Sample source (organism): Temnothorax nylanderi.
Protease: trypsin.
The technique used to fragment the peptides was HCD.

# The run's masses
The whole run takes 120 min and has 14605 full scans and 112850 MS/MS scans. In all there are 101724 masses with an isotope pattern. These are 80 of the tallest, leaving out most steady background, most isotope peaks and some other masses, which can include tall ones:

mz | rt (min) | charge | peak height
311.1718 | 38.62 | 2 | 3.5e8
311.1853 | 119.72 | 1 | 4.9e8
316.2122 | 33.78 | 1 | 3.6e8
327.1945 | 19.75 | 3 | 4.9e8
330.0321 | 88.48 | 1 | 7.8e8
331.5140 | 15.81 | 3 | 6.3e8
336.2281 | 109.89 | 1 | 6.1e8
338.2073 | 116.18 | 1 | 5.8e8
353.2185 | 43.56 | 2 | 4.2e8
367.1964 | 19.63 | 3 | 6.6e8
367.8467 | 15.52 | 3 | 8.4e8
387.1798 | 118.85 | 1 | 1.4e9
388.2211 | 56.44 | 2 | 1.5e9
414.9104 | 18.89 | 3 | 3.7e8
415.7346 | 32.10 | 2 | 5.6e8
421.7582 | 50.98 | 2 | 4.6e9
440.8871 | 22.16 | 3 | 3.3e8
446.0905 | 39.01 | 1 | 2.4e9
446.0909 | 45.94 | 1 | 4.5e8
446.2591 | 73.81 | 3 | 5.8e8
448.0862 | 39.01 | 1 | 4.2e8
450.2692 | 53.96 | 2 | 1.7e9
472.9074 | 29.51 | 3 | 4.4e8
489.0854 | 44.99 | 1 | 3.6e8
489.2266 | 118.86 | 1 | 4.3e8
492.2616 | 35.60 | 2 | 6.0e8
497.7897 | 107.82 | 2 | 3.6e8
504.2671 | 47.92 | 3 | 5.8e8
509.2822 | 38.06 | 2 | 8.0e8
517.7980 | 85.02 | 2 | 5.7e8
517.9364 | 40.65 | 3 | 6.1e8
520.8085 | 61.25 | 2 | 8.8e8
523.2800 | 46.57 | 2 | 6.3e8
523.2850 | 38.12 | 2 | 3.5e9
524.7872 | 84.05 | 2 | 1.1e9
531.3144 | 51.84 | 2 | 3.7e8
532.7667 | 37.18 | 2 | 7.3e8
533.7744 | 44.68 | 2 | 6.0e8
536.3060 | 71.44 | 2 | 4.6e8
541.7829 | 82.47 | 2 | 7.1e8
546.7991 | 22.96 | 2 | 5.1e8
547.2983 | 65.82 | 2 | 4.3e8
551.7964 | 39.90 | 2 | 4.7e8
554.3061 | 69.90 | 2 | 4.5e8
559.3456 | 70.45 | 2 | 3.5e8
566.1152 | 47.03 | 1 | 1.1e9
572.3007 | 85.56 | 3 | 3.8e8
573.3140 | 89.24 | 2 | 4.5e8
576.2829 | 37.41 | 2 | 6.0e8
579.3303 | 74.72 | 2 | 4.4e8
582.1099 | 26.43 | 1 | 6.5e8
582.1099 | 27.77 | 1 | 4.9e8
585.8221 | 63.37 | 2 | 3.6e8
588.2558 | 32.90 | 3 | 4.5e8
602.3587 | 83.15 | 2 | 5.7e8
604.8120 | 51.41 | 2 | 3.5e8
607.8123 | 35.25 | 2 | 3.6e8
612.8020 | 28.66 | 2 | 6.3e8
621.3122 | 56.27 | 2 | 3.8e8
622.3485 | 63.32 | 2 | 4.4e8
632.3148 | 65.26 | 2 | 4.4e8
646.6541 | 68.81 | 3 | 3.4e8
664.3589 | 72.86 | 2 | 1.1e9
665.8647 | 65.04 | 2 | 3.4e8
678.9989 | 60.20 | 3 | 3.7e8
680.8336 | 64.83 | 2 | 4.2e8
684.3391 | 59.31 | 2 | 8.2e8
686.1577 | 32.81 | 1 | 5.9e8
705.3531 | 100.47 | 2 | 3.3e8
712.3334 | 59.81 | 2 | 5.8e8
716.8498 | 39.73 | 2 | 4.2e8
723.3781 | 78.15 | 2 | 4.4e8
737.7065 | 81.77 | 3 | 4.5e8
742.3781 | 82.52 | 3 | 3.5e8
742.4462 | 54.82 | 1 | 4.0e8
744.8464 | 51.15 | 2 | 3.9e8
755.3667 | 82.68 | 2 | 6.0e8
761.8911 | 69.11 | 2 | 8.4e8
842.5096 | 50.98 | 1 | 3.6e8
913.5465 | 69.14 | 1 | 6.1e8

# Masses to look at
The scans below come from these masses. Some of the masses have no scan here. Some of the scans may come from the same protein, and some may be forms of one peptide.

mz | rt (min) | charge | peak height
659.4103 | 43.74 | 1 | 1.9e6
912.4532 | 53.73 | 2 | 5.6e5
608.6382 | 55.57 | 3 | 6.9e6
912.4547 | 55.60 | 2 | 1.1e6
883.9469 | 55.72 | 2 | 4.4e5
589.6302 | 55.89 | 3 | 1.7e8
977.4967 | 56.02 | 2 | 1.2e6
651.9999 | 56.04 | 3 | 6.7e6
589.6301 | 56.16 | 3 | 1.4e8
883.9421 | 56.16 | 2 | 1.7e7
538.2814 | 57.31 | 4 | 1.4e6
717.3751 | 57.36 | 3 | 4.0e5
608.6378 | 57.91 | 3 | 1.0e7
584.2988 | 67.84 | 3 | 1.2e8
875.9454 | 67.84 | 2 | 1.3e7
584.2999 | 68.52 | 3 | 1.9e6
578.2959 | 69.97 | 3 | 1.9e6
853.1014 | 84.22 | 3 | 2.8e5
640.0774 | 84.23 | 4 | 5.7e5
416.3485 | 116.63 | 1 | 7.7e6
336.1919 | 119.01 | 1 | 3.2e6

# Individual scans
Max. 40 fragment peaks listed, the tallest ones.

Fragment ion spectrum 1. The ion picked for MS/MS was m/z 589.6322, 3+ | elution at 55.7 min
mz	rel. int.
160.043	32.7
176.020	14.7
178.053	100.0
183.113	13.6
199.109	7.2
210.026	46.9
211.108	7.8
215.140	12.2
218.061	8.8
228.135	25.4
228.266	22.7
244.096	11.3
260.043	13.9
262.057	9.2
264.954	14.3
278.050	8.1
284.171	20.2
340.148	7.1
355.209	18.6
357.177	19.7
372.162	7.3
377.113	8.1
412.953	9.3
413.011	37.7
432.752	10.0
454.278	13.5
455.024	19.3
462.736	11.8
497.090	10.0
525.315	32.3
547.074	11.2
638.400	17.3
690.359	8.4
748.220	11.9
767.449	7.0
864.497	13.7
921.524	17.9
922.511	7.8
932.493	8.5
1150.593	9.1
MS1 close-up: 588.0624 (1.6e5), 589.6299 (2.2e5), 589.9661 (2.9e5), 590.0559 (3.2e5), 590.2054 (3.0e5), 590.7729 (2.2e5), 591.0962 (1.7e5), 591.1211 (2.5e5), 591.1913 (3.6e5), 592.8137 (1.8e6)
Best match: LNEIM(ox)NDGPELAVAHK - confident
Assignments:
211.11,b2-17
228.14,b2
284.17,y2
340.15,b3-17
355.21,y3
357.18,b3
377.11,internal M(ox)ND
432.75,y8^2
454.28,y4
525.32,y5
638.40,y6
767.45,y7
864.50,y8
921.52,y9
1150.59,y11

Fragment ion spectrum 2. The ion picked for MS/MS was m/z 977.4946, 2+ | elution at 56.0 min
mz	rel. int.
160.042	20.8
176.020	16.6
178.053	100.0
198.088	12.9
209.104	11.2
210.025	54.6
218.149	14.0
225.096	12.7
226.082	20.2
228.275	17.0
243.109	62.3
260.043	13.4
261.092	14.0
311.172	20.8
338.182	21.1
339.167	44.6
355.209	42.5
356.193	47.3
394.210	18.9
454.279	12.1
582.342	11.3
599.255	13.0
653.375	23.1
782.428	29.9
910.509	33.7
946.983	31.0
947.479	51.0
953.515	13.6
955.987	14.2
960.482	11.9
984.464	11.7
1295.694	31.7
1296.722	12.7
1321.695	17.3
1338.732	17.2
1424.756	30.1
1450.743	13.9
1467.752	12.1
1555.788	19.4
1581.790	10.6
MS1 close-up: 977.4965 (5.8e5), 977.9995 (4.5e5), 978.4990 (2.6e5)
Best match: QNLMEGTNIK(carb)EAQVHAK - fairly confident
Assignments:
209.10,internal HA
218.15,y2
225.10,b2-18
226.08,b2-17
243.11,b2
261.09,internal ME
338.18,b3-18
339.17,b3-17
355.21,y3
356.19,b3
454.28,y4
582.34,y5
599.26,b5-17
653.38,y6
782.43,y7
953.52,y8
984.46,b9-17
1321.70,y12-17
1338.73,y12
1450.74,y13-17
1467.75,y13
1581.79,b14-18

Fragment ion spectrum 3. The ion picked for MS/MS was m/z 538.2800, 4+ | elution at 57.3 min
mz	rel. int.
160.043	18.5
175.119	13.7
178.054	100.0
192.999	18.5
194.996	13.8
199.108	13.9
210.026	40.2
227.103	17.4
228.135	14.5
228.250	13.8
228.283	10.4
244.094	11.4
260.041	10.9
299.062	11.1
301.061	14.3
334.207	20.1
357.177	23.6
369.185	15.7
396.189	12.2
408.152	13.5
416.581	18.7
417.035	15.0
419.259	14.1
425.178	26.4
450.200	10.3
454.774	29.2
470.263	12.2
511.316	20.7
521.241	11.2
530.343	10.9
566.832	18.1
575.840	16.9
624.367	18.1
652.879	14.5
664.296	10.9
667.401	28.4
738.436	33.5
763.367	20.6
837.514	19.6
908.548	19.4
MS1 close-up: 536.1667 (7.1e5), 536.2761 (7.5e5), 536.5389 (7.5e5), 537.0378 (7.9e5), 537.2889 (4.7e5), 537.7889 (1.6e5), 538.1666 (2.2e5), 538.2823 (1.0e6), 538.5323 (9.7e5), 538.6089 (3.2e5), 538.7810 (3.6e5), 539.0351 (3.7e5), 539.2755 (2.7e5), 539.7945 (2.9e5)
Against scan 1, this peptide measures about 383.22 Da heavier. Recurring here: that scan's b2 and b3. Moved by the same mass, divided by the ion's charge: that scan's y2 to 667.40 (y5 here), y3 to 738.44 (y6 here), y4 to 837.51 (y7 here), y5 to 908.55 (y8 here), y8^2 to 624.37 (y11^2 here).
Best match: LNEIM(ox)NDGPELAVAHK(cam)VAR - tentative; else LNEIM(ox)NDGPELAVAH(cam)KVAR - doubtful
Assignments for the leading candidate:
175.12,y1
199.11,internal PE-28
227.10,internal PE
228.14,b2
244.09,internal NE
334.21,y5^2
357.18,b3
416.58,y11^3
419.26,y7^2
454.77,y8^2
470.26,b4
511.32,y9^2
530.34,y4
566.83,y10-18^2
575.84,y10^2
624.37,y11^2
652.88,y12^2
667.40,y5
738.44,y6
837.51,y7
908.55,y8

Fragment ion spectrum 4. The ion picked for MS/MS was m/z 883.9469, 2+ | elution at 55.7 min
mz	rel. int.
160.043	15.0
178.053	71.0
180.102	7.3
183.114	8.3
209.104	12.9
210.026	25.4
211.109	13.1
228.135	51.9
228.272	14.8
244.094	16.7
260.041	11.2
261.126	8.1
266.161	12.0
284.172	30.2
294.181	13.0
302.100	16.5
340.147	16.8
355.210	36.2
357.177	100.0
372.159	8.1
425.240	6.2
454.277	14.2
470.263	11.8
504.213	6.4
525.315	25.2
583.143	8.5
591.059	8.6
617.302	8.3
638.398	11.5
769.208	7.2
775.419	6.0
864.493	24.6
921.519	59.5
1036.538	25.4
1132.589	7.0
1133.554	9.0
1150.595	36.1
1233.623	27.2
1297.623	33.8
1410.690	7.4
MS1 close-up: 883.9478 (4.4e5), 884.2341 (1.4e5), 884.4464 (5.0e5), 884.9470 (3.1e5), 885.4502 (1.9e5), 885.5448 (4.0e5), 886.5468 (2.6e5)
The same neutral mass as scan 1, at another charge and at about the same time. Shared peaks include that scan's y2, y3, y4, y5, y6, y8, y9 and y11.
Best match: LNEIM(ox)NDGPELAVAHK - fairly confident
Assignments:
209.10,internal AH
211.11,b2-17
228.14,b2
244.09,internal NE
261.13,internal IM(ox)
266.16,y2-18
284.17,y2
340.15,b3-17
355.21,y3
357.18,b3
454.28,y4
470.26,b4
504.21,internal NEIM(ox)
525.32,y5
617.30,b5
638.40,y6
864.49,y8
921.52,y9
1036.54,y10
1132.59,y11-18
1133.55,y11-17
1150.60,y11
1233.62,y12-64
1297.62,y12
1410.69,y13

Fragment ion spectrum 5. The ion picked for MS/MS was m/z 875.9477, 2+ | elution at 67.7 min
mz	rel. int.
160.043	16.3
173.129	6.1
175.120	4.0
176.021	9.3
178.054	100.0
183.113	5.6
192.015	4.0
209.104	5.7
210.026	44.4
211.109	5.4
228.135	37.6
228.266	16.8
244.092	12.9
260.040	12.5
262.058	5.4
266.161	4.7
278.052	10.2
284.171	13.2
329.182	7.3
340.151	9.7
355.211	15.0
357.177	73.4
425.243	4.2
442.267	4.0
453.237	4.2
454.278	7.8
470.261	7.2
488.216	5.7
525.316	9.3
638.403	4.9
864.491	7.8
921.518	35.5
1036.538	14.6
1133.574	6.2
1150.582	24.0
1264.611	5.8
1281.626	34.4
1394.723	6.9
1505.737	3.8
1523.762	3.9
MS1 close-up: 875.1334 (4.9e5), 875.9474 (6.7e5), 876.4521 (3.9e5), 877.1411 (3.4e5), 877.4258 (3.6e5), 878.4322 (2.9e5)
Against scan 1, this peptide measures about 15.99 Da lighter. Shared peaks include scan 1's y2, y3, y4, y5, y6, y8, y9 and y11.
Best match: LNEIMNDGPELAVAHK - confident
Assignments:
209.10,internal AH
211.11,b2-17
228.14,b2
244.09,internal NE
266.16,y2-18
284.17,y2
329.18,a3
340.15,b3-17
355.21,y3
357.18,b3
442.27,a4
453.24,b4-17
454.28,y4
470.26,b4
488.22,internal NEIM
525.32,y5
638.40,y6
864.49,y8
921.52,y9
1036.54,y10
1133.57,y11-17
1150.58,y11
1264.61,y12-17
1281.63,y12
1394.72,y13
1505.74,y14-18
1523.76,y14

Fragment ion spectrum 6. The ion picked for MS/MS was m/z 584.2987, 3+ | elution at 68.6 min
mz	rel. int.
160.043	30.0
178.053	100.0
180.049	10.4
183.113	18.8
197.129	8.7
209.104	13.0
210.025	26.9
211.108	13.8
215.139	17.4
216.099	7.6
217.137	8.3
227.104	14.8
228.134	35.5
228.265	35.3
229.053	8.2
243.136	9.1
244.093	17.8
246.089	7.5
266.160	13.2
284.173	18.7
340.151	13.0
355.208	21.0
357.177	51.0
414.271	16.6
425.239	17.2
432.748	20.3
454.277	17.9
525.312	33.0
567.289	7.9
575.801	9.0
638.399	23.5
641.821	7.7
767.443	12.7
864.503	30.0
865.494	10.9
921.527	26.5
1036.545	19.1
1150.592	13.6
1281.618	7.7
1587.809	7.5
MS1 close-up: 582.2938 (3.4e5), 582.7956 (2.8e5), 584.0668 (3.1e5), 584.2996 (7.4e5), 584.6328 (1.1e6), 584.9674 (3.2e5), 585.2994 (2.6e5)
Same neutral mass as scan 5, in a different charge state. Recurring here: that scan's y4, y5, y6, y8, y9, y10, y11 and y12.
Best match: LNEIMNDGPELAVAHK - confident
Assignments:
209.10,internal AH
211.11,b2-17
215.14,internal EI-28
216.10,internal NE-28
227.10,internal PE
228.13,b2
243.14,internal EI
244.09,internal NE
246.09,internal MN
266.16,y2-18
284.17,y2
340.15,b3-17
355.21,y3
357.18,b3
432.75,y8^2
454.28,y4
525.31,y5
567.29,y11-17^2
575.80,y11^2
638.40,y6
767.44,y7
864.50,y8
921.53,y9
1036.55,y10
1150.59,y11
1281.62,y12

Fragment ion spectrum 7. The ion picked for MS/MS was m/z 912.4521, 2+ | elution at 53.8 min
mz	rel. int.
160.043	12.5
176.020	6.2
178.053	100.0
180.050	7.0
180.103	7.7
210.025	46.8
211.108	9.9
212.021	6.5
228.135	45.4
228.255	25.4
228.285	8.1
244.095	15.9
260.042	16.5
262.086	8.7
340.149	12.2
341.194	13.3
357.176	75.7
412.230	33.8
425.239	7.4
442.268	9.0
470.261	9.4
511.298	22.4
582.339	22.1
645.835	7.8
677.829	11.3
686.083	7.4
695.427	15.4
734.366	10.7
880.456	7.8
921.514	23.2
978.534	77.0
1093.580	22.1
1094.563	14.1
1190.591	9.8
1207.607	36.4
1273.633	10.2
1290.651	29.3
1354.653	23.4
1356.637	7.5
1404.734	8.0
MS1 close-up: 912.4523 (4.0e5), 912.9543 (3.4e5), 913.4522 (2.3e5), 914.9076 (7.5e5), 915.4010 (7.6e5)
Compared with scan 4, this peptide measures about 57.01 Da heavier. The peaks in common include that scan's b2, b3 and b4. Shifted by that mass: scan 4's y3 to 412.23, y4 to 511.30, y5 to 582.34, y8 to 921.51, y9 to 978.53.
Best match: LNEIM(ox)NDGPELAVAH(cam)K - leaning
Assignments:
211.11,b2-17
228.14,b2
244.10,internal NE
262.09,internal M(ox)N
340.15,b3-17
341.19,y2
357.18,b3
412.23,y3
442.27,a4
470.26,b4
511.30,y4
582.34,y5
677.83,y12^2
695.43,y6
734.37,y13^2
880.46,precursor-64^2
921.51,y8
978.53,y9
1190.59,y11-17
1207.61,y11
1290.65,y12-64
1354.65,y12

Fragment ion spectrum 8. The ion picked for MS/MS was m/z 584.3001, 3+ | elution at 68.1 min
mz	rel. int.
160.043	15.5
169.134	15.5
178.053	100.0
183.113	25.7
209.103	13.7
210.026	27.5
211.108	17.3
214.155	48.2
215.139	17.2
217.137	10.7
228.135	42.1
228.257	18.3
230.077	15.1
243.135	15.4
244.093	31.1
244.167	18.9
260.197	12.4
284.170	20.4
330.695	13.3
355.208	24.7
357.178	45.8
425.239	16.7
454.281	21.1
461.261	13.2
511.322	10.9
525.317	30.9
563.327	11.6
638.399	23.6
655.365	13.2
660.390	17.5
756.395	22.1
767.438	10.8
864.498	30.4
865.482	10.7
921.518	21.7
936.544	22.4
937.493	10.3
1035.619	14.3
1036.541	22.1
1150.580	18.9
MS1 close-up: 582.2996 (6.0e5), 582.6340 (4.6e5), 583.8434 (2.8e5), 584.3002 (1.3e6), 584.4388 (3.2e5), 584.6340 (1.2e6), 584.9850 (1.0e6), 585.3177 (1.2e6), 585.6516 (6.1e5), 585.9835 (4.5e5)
The same neutral mass as scan 5, at another charge and at about the same time. Shared peaks include that scan's y3, y4, y5, y6, y8, y9, y10 and y11.
Best match: LNEIMNDGPELAVAHK - confident
Assignments:
211.11,b2-17
228.14,b2
284.17,y2
355.21,y3
357.18,b3
454.28,y4
461.26,y9^2
525.32,y5
638.40,y6
767.44,y7
864.50,y8
921.52,y9
1036.54,y10
1150.58,y11

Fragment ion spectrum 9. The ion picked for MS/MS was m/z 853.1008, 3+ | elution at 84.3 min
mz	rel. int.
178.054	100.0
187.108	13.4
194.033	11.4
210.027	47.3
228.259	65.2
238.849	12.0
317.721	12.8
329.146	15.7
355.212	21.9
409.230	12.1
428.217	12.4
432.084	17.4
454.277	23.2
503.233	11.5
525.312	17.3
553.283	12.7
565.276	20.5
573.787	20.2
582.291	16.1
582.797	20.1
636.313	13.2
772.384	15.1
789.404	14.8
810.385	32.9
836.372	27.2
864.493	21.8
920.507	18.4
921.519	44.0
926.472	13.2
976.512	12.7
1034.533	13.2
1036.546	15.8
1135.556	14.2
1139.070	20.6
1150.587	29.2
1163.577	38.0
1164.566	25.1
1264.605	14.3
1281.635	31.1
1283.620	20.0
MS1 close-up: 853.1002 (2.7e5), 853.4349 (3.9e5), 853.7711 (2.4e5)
Relative to scan 5, the neutral mass is about 806.40 Da heavier. The peaks in common include scan 5's y3, y4, y5, y8, y9, y10, y11 and y12. Shifted by that mass: that scan's b2 to 1034.53 (b9 here), b3 to 1163.58 (b10 here).
Best match: EAQVHAK(carb)LNEIMNDGPELAVAHK - fairly confident
Assignments:
329.15,b3
355.21,y3
428.22,b4
454.28,y4
525.31,y5
565.28,b5
573.79,b10-17^2
582.29,b10^2
582.80,b10^2 iso1
636.31,b6
789.40,b7-18
810.39,b14-17^2
864.49,y8
920.51,b8
921.52,y9
1034.53,b9
1036.55,y10
1150.59,y11
1163.58,b10
1264.61,y12-17
1281.64,y12

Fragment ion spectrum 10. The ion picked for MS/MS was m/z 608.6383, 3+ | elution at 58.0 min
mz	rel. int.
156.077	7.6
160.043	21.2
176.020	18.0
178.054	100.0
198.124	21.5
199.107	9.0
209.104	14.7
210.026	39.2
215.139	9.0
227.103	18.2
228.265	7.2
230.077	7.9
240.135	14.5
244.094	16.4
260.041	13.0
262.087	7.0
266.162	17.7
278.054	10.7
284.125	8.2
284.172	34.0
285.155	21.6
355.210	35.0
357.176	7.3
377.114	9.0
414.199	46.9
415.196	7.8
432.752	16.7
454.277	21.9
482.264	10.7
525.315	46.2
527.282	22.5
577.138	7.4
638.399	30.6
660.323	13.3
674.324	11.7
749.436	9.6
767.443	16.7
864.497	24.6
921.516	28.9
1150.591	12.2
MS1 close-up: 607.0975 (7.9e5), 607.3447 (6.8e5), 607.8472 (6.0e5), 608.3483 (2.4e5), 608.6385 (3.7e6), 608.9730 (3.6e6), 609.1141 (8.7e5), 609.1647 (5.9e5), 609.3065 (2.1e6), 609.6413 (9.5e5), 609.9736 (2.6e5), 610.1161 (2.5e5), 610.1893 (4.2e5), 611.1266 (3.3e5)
Relative to scan 4, this peptide measures about 57.01 Da heavier. Shared peaks include that scan's y2, y3, y4, y5, y6, y8, y9 and y11. Shifted by that mass: that scan's b2 to 285.16, b3 to 414.20, b4 to 527.28, b5 to 674.32.
Best match: (cam)-LNEIM(ox)NDGPELAVAHK - leaning
Assignments:
199.11,internal PE-28
209.10,internal AH
227.10,internal PE
230.08,internal ND
244.09,internal NE
262.09,internal M(ox)N
266.16,y2-18
284.13,internal GPE
284.17,y2
285.16,b2
355.21,y3
357.18,internal NEI
377.11,internal M(ox)ND
414.20,b3
432.75,y8^2
454.28,y4
525.32,y5
527.28,b4
638.40,y6
674.32,b5
749.44,y7-18
767.44,y7
864.50,y8
921.52,y9
1150.59,y11

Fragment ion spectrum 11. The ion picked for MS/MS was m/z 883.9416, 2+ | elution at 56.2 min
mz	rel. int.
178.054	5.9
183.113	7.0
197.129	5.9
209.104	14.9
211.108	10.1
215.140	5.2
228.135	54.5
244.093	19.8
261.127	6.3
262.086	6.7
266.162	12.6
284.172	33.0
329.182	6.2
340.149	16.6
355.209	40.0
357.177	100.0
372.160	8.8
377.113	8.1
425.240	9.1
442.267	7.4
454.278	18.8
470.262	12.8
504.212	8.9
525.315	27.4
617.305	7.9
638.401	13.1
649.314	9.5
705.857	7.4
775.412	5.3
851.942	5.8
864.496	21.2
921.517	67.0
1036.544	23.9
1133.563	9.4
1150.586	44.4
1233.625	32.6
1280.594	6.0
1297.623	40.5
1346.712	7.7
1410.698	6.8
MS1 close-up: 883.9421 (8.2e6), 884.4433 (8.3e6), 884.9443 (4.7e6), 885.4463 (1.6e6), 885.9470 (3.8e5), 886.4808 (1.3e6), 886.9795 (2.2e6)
The same neutral mass as scan 1, in a different charge state. The peaks in common include scan 1's y2, y3, y4, y5, y6, y8, y9 and y11.
Best match: LNEIM(ox)NDGPELAVAHK - confident
Assignments:
209.10,internal AH
211.11,b2-17
228.14,b2
244.09,internal NE
261.13,internal IM(ox)
262.09,internal M(ox)N
266.16,y2-18
284.17,y2
329.18,a3
340.15,b3-17
355.21,y3
357.18,b3
377.11,internal M(ox)ND
442.27,a4
454.28,y4
470.26,b4
504.21,internal NEIM(ox)
525.32,y5
638.40,y6
649.31,y12^2
705.86,y13^2
851.94,precursor-64^2
864.50,y8
921.52,y9
1036.54,y10
1133.56,y11-17
1150.59,y11
1233.63,y12-64
1280.59,y12-17
1297.62,y12
1346.71,y13-64
1410.70,y13

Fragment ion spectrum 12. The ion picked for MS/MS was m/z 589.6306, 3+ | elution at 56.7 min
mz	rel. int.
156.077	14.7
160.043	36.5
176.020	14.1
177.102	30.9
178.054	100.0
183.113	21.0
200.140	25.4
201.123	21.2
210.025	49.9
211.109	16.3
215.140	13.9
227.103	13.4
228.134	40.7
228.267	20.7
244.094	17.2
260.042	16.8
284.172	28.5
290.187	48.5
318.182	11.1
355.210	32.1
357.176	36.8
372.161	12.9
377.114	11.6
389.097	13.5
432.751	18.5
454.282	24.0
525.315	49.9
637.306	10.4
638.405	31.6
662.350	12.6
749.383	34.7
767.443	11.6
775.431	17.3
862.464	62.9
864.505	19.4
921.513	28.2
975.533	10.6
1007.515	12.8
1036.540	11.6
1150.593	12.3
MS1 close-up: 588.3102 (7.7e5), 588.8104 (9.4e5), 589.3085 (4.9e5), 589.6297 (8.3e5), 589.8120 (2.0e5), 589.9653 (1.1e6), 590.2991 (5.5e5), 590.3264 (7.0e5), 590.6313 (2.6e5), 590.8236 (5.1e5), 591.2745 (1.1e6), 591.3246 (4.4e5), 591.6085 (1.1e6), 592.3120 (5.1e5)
The same neutral mass as scan 11, at another charge and at about the same time. Shared peaks include that scan's y3, y4, y5, y6, y8, y9, y10 and y11.
Best match: LNEIM(ox)NDGPELAVAHK - confident
Assignments:
200.14,a2
211.11,b2-17
228.13,b2
284.17,y2
355.21,y3
357.18,b3
377.11,internal M(ox)ND
432.75,y8^2
454.28,y4
525.32,y5
638.41,y6
767.44,y7
864.51,y8
921.51,y9
1036.54,y10
1150.59,y11

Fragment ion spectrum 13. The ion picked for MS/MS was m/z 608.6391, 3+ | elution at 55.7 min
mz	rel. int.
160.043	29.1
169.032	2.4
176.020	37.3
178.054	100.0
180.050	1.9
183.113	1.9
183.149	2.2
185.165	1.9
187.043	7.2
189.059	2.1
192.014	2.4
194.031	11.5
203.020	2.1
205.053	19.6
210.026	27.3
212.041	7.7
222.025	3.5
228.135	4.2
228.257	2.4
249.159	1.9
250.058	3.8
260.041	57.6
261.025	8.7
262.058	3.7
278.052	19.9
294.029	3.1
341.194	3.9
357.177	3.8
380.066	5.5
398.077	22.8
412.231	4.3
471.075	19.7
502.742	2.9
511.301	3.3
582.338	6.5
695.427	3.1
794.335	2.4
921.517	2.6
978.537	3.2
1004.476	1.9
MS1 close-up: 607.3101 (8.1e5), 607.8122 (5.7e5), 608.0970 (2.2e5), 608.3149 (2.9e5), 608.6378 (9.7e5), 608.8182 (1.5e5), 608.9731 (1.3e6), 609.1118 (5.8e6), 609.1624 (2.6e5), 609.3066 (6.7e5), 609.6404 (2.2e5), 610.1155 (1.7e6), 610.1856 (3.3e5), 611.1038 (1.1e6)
Best match: LNEIM(ox)NDGPELAVAH(cam)K - tentative
Assignments:
228.14,b2
341.19,y2
357.18,b3
412.23,y3
511.30,y4
582.34,y5
695.43,y6
921.52,y8
978.54,y9

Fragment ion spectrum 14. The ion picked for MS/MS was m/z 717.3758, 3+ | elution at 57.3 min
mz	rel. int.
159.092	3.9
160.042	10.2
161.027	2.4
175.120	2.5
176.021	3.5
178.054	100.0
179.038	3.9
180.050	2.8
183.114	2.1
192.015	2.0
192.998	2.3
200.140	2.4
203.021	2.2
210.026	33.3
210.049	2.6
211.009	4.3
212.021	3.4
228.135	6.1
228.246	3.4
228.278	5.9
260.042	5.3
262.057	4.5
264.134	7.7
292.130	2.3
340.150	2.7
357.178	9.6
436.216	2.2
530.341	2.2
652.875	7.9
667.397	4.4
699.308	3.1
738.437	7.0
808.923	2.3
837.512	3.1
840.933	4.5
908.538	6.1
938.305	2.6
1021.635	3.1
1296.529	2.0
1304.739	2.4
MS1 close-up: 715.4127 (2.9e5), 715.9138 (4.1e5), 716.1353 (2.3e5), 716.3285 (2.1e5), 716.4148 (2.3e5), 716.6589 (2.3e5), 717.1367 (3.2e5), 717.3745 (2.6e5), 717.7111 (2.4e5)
Compared with scan 4, this peptide measures about 383.23 Da heavier. The peaks in common include scan 4's b2 and b3. Moved by the same mass: scan 4's y2 to 667.40 (y5 here), y3 to 738.44 (y6 here), y4 to 837.51 (y7 here), y5 to 908.54 (y8 here), y6 to 1021.64 (y9 here).
Best match: LNEIM(ox)NDGPELAVAHK(cam)VAR - tentative; else LNEIM(ox)NDGPELAVAH(cam)KVAR - doubtful
Assignments for the leading candidate:
175.12,y1
200.14,a2
228.14,b2
340.15,b3-17
357.18,b3
530.34,y4
652.88,y12^2
667.40,y5
738.44,y6
837.51,y7
840.93,y15^2
908.54,y8
1021.64,y9
1304.74,y12

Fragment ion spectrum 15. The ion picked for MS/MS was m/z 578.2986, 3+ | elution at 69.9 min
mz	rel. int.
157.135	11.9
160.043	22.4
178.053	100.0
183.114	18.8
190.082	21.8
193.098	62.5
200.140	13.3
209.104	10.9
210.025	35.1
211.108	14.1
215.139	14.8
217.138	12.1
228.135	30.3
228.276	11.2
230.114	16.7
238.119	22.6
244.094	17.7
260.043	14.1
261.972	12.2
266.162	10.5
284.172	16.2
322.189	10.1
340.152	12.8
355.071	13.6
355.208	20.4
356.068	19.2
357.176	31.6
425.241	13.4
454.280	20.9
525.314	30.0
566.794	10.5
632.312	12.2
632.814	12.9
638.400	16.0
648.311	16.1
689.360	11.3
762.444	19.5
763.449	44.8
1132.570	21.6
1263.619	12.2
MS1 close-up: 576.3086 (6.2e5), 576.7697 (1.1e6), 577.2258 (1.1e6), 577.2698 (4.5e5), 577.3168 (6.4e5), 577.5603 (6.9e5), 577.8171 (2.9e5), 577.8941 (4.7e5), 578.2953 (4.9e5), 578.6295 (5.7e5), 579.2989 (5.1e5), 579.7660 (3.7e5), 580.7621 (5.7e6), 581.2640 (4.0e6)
Compared with scan 6, this peptide measures about 18.00 Da lighter. Shared peaks include scan 6's b2, b3, y2, y3, y4, y5 and y6. Shifted by that mass, divided by the ion's charge: scan 6's y11 to 1132.57, y11^2 to 566.79, y12 to 1263.62.
Best match: LNEIMND(-h2o)GPELAVAHK - tentative; else LNEIMNDGPE(-h2o)LAVAHK - doubtful
Assignments for the leading candidate:
200.14,a2
211.11,b2-17
228.14,b2
266.16,y2-18
284.17,y2
340.15,b3-17
355.21,y3
357.18,b3
454.28,y4
525.31,y5
566.79,y11^2
632.31,y12^2
632.81,y12^2 iso1
638.40,y6
1132.57,y11
1263.62,y12

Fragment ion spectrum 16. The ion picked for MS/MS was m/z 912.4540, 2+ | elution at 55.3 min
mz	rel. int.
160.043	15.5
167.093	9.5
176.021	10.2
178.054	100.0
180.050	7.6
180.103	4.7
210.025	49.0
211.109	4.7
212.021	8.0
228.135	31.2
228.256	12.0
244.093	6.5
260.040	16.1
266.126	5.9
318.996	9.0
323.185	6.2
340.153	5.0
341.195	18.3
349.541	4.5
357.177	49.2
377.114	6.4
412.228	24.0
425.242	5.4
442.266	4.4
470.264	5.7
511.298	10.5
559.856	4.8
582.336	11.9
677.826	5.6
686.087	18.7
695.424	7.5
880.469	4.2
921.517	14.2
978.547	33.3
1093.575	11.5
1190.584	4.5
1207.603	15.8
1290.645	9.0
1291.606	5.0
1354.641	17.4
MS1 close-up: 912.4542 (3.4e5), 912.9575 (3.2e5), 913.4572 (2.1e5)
Compared with scan 4, this peptide measures about 57.01 Da heavier. Shared peaks include scan 4's b2, b3 and b4. Moved by the same mass: scan 4's y2 to 341.20, y3 to 412.23, y4 to 511.30, y5 to 582.34, y6 to 695.42.
Best match: LNEIM(ox)NDGPELAVAH(cam)K - leaning
Assignments:
211.11,b2-17
228.14,b2
244.09,internal NE
266.13,internal AH(cam)
323.19,y2-18
340.15,b3-17
341.20,y2
357.18,b3
377.11,internal M(ox)ND
412.23,y3
442.27,a4
470.26,b4
511.30,y4
582.34,y5
677.83,y12^2
695.42,y6
921.52,y8
978.55,y9
1093.58,y10
1190.58,y11-17
1207.60,y11
1290.65,y12-64
1354.64,y12

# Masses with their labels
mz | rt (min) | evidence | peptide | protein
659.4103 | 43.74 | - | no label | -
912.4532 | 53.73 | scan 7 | LNEIM(ox)NDGPELAVAH(cam)K (uncertain) | Pheromone-binding protein Gp-9 (A0A4V3S9U5), if the peptide is right
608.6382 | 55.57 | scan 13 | LNEIM(ox)NDGPELAVAH(cam)K (only a guess) | Pheromone-binding protein Gp-9 (A0A4V3S9U5), if the peptide is right
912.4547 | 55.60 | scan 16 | LNEIM(ox)NDGPELAVAH(cam)K (uncertain) | Pheromone-binding protein Gp-9 (A0A4V3S9U5), if the peptide is right
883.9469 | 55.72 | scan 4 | LNEIM(ox)NDGPELAVAHK | Pheromone-binding protein Gp-9 (A0A4V3S9U5)
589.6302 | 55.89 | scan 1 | LNEIM(ox)NDGPELAVAHK | Pheromone-binding protein Gp-9 (A0A4V3S9U5)
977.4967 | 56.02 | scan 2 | QNLMEGTNIK(carb)EAQVHAK | Pheromone-binding protein Gp-9 (A0A4V3S9U5)
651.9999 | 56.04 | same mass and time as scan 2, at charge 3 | QNLMEGTNIK(carb)EAQVHAK | Pheromone-binding protein Gp-9 (A0A4V3S9U5)
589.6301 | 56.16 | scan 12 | LNEIM(ox)NDGPELAVAHK | Pheromone-binding protein Gp-9 (A0A4V3S9U5)
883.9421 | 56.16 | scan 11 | LNEIM(ox)NDGPELAVAHK | Pheromone-binding protein Gp-9 (A0A4V3S9U5)
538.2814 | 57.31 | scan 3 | LNEIM(ox)NDGPELAVAHK(cam)VAR (uncertain) | Pheromone-binding protein Gp-9 (A0A4V3S9U5), if the peptide is right
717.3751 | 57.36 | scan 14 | LNEIM(ox)NDGPELAVAHK(cam)VAR (uncertain) | Pheromone-binding protein Gp-9 (A0A4V3S9U5), if the peptide is right
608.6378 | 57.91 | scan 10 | (cam)-LNEIM(ox)NDGPELAVAHK (uncertain) | Pheromone-binding protein Gp-9 (A0A4V3S9U5), if the peptide is right
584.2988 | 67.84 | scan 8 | LNEIMNDGPELAVAHK | Pheromone-binding protein Gp-9 (A0A4V3S9U5)
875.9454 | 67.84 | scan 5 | LNEIMNDGPELAVAHK | Pheromone-binding protein Gp-9 (A0A4V3S9U5)
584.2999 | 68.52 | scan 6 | LNEIMNDGPELAVAHK | Pheromone-binding protein Gp-9 (A0A4V3S9U5)
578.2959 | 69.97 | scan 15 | LNEIMND(-h2o)GPELAVAHK (site uncertain) | Pheromone-binding protein Gp-9 (A0A4V3S9U5)
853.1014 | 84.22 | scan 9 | EAQVHAK(carb)LNEIMNDGPELAVAHK | Pheromone-binding protein Gp-9 (A0A4V3S9U5)
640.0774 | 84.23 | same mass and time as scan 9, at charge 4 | EAQVHAK(carb)LNEIMNDGPELAVAHK | Pheromone-binding protein Gp-9 (A0A4V3S9U5)
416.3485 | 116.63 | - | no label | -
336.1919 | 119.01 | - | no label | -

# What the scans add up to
- Scans 1, 2, 4, 5, 6, 8, 9, 11, 12 and 15: 3 peptides of Pheromone-binding protein Gp-9 (DBV15_09922, A0A4V3S9U5, Temnothorax longispinosus). These scans cover residues 547-579 of its 634 residues. Scans 3, 7, 10, 13, 14 and 16 may belong here too.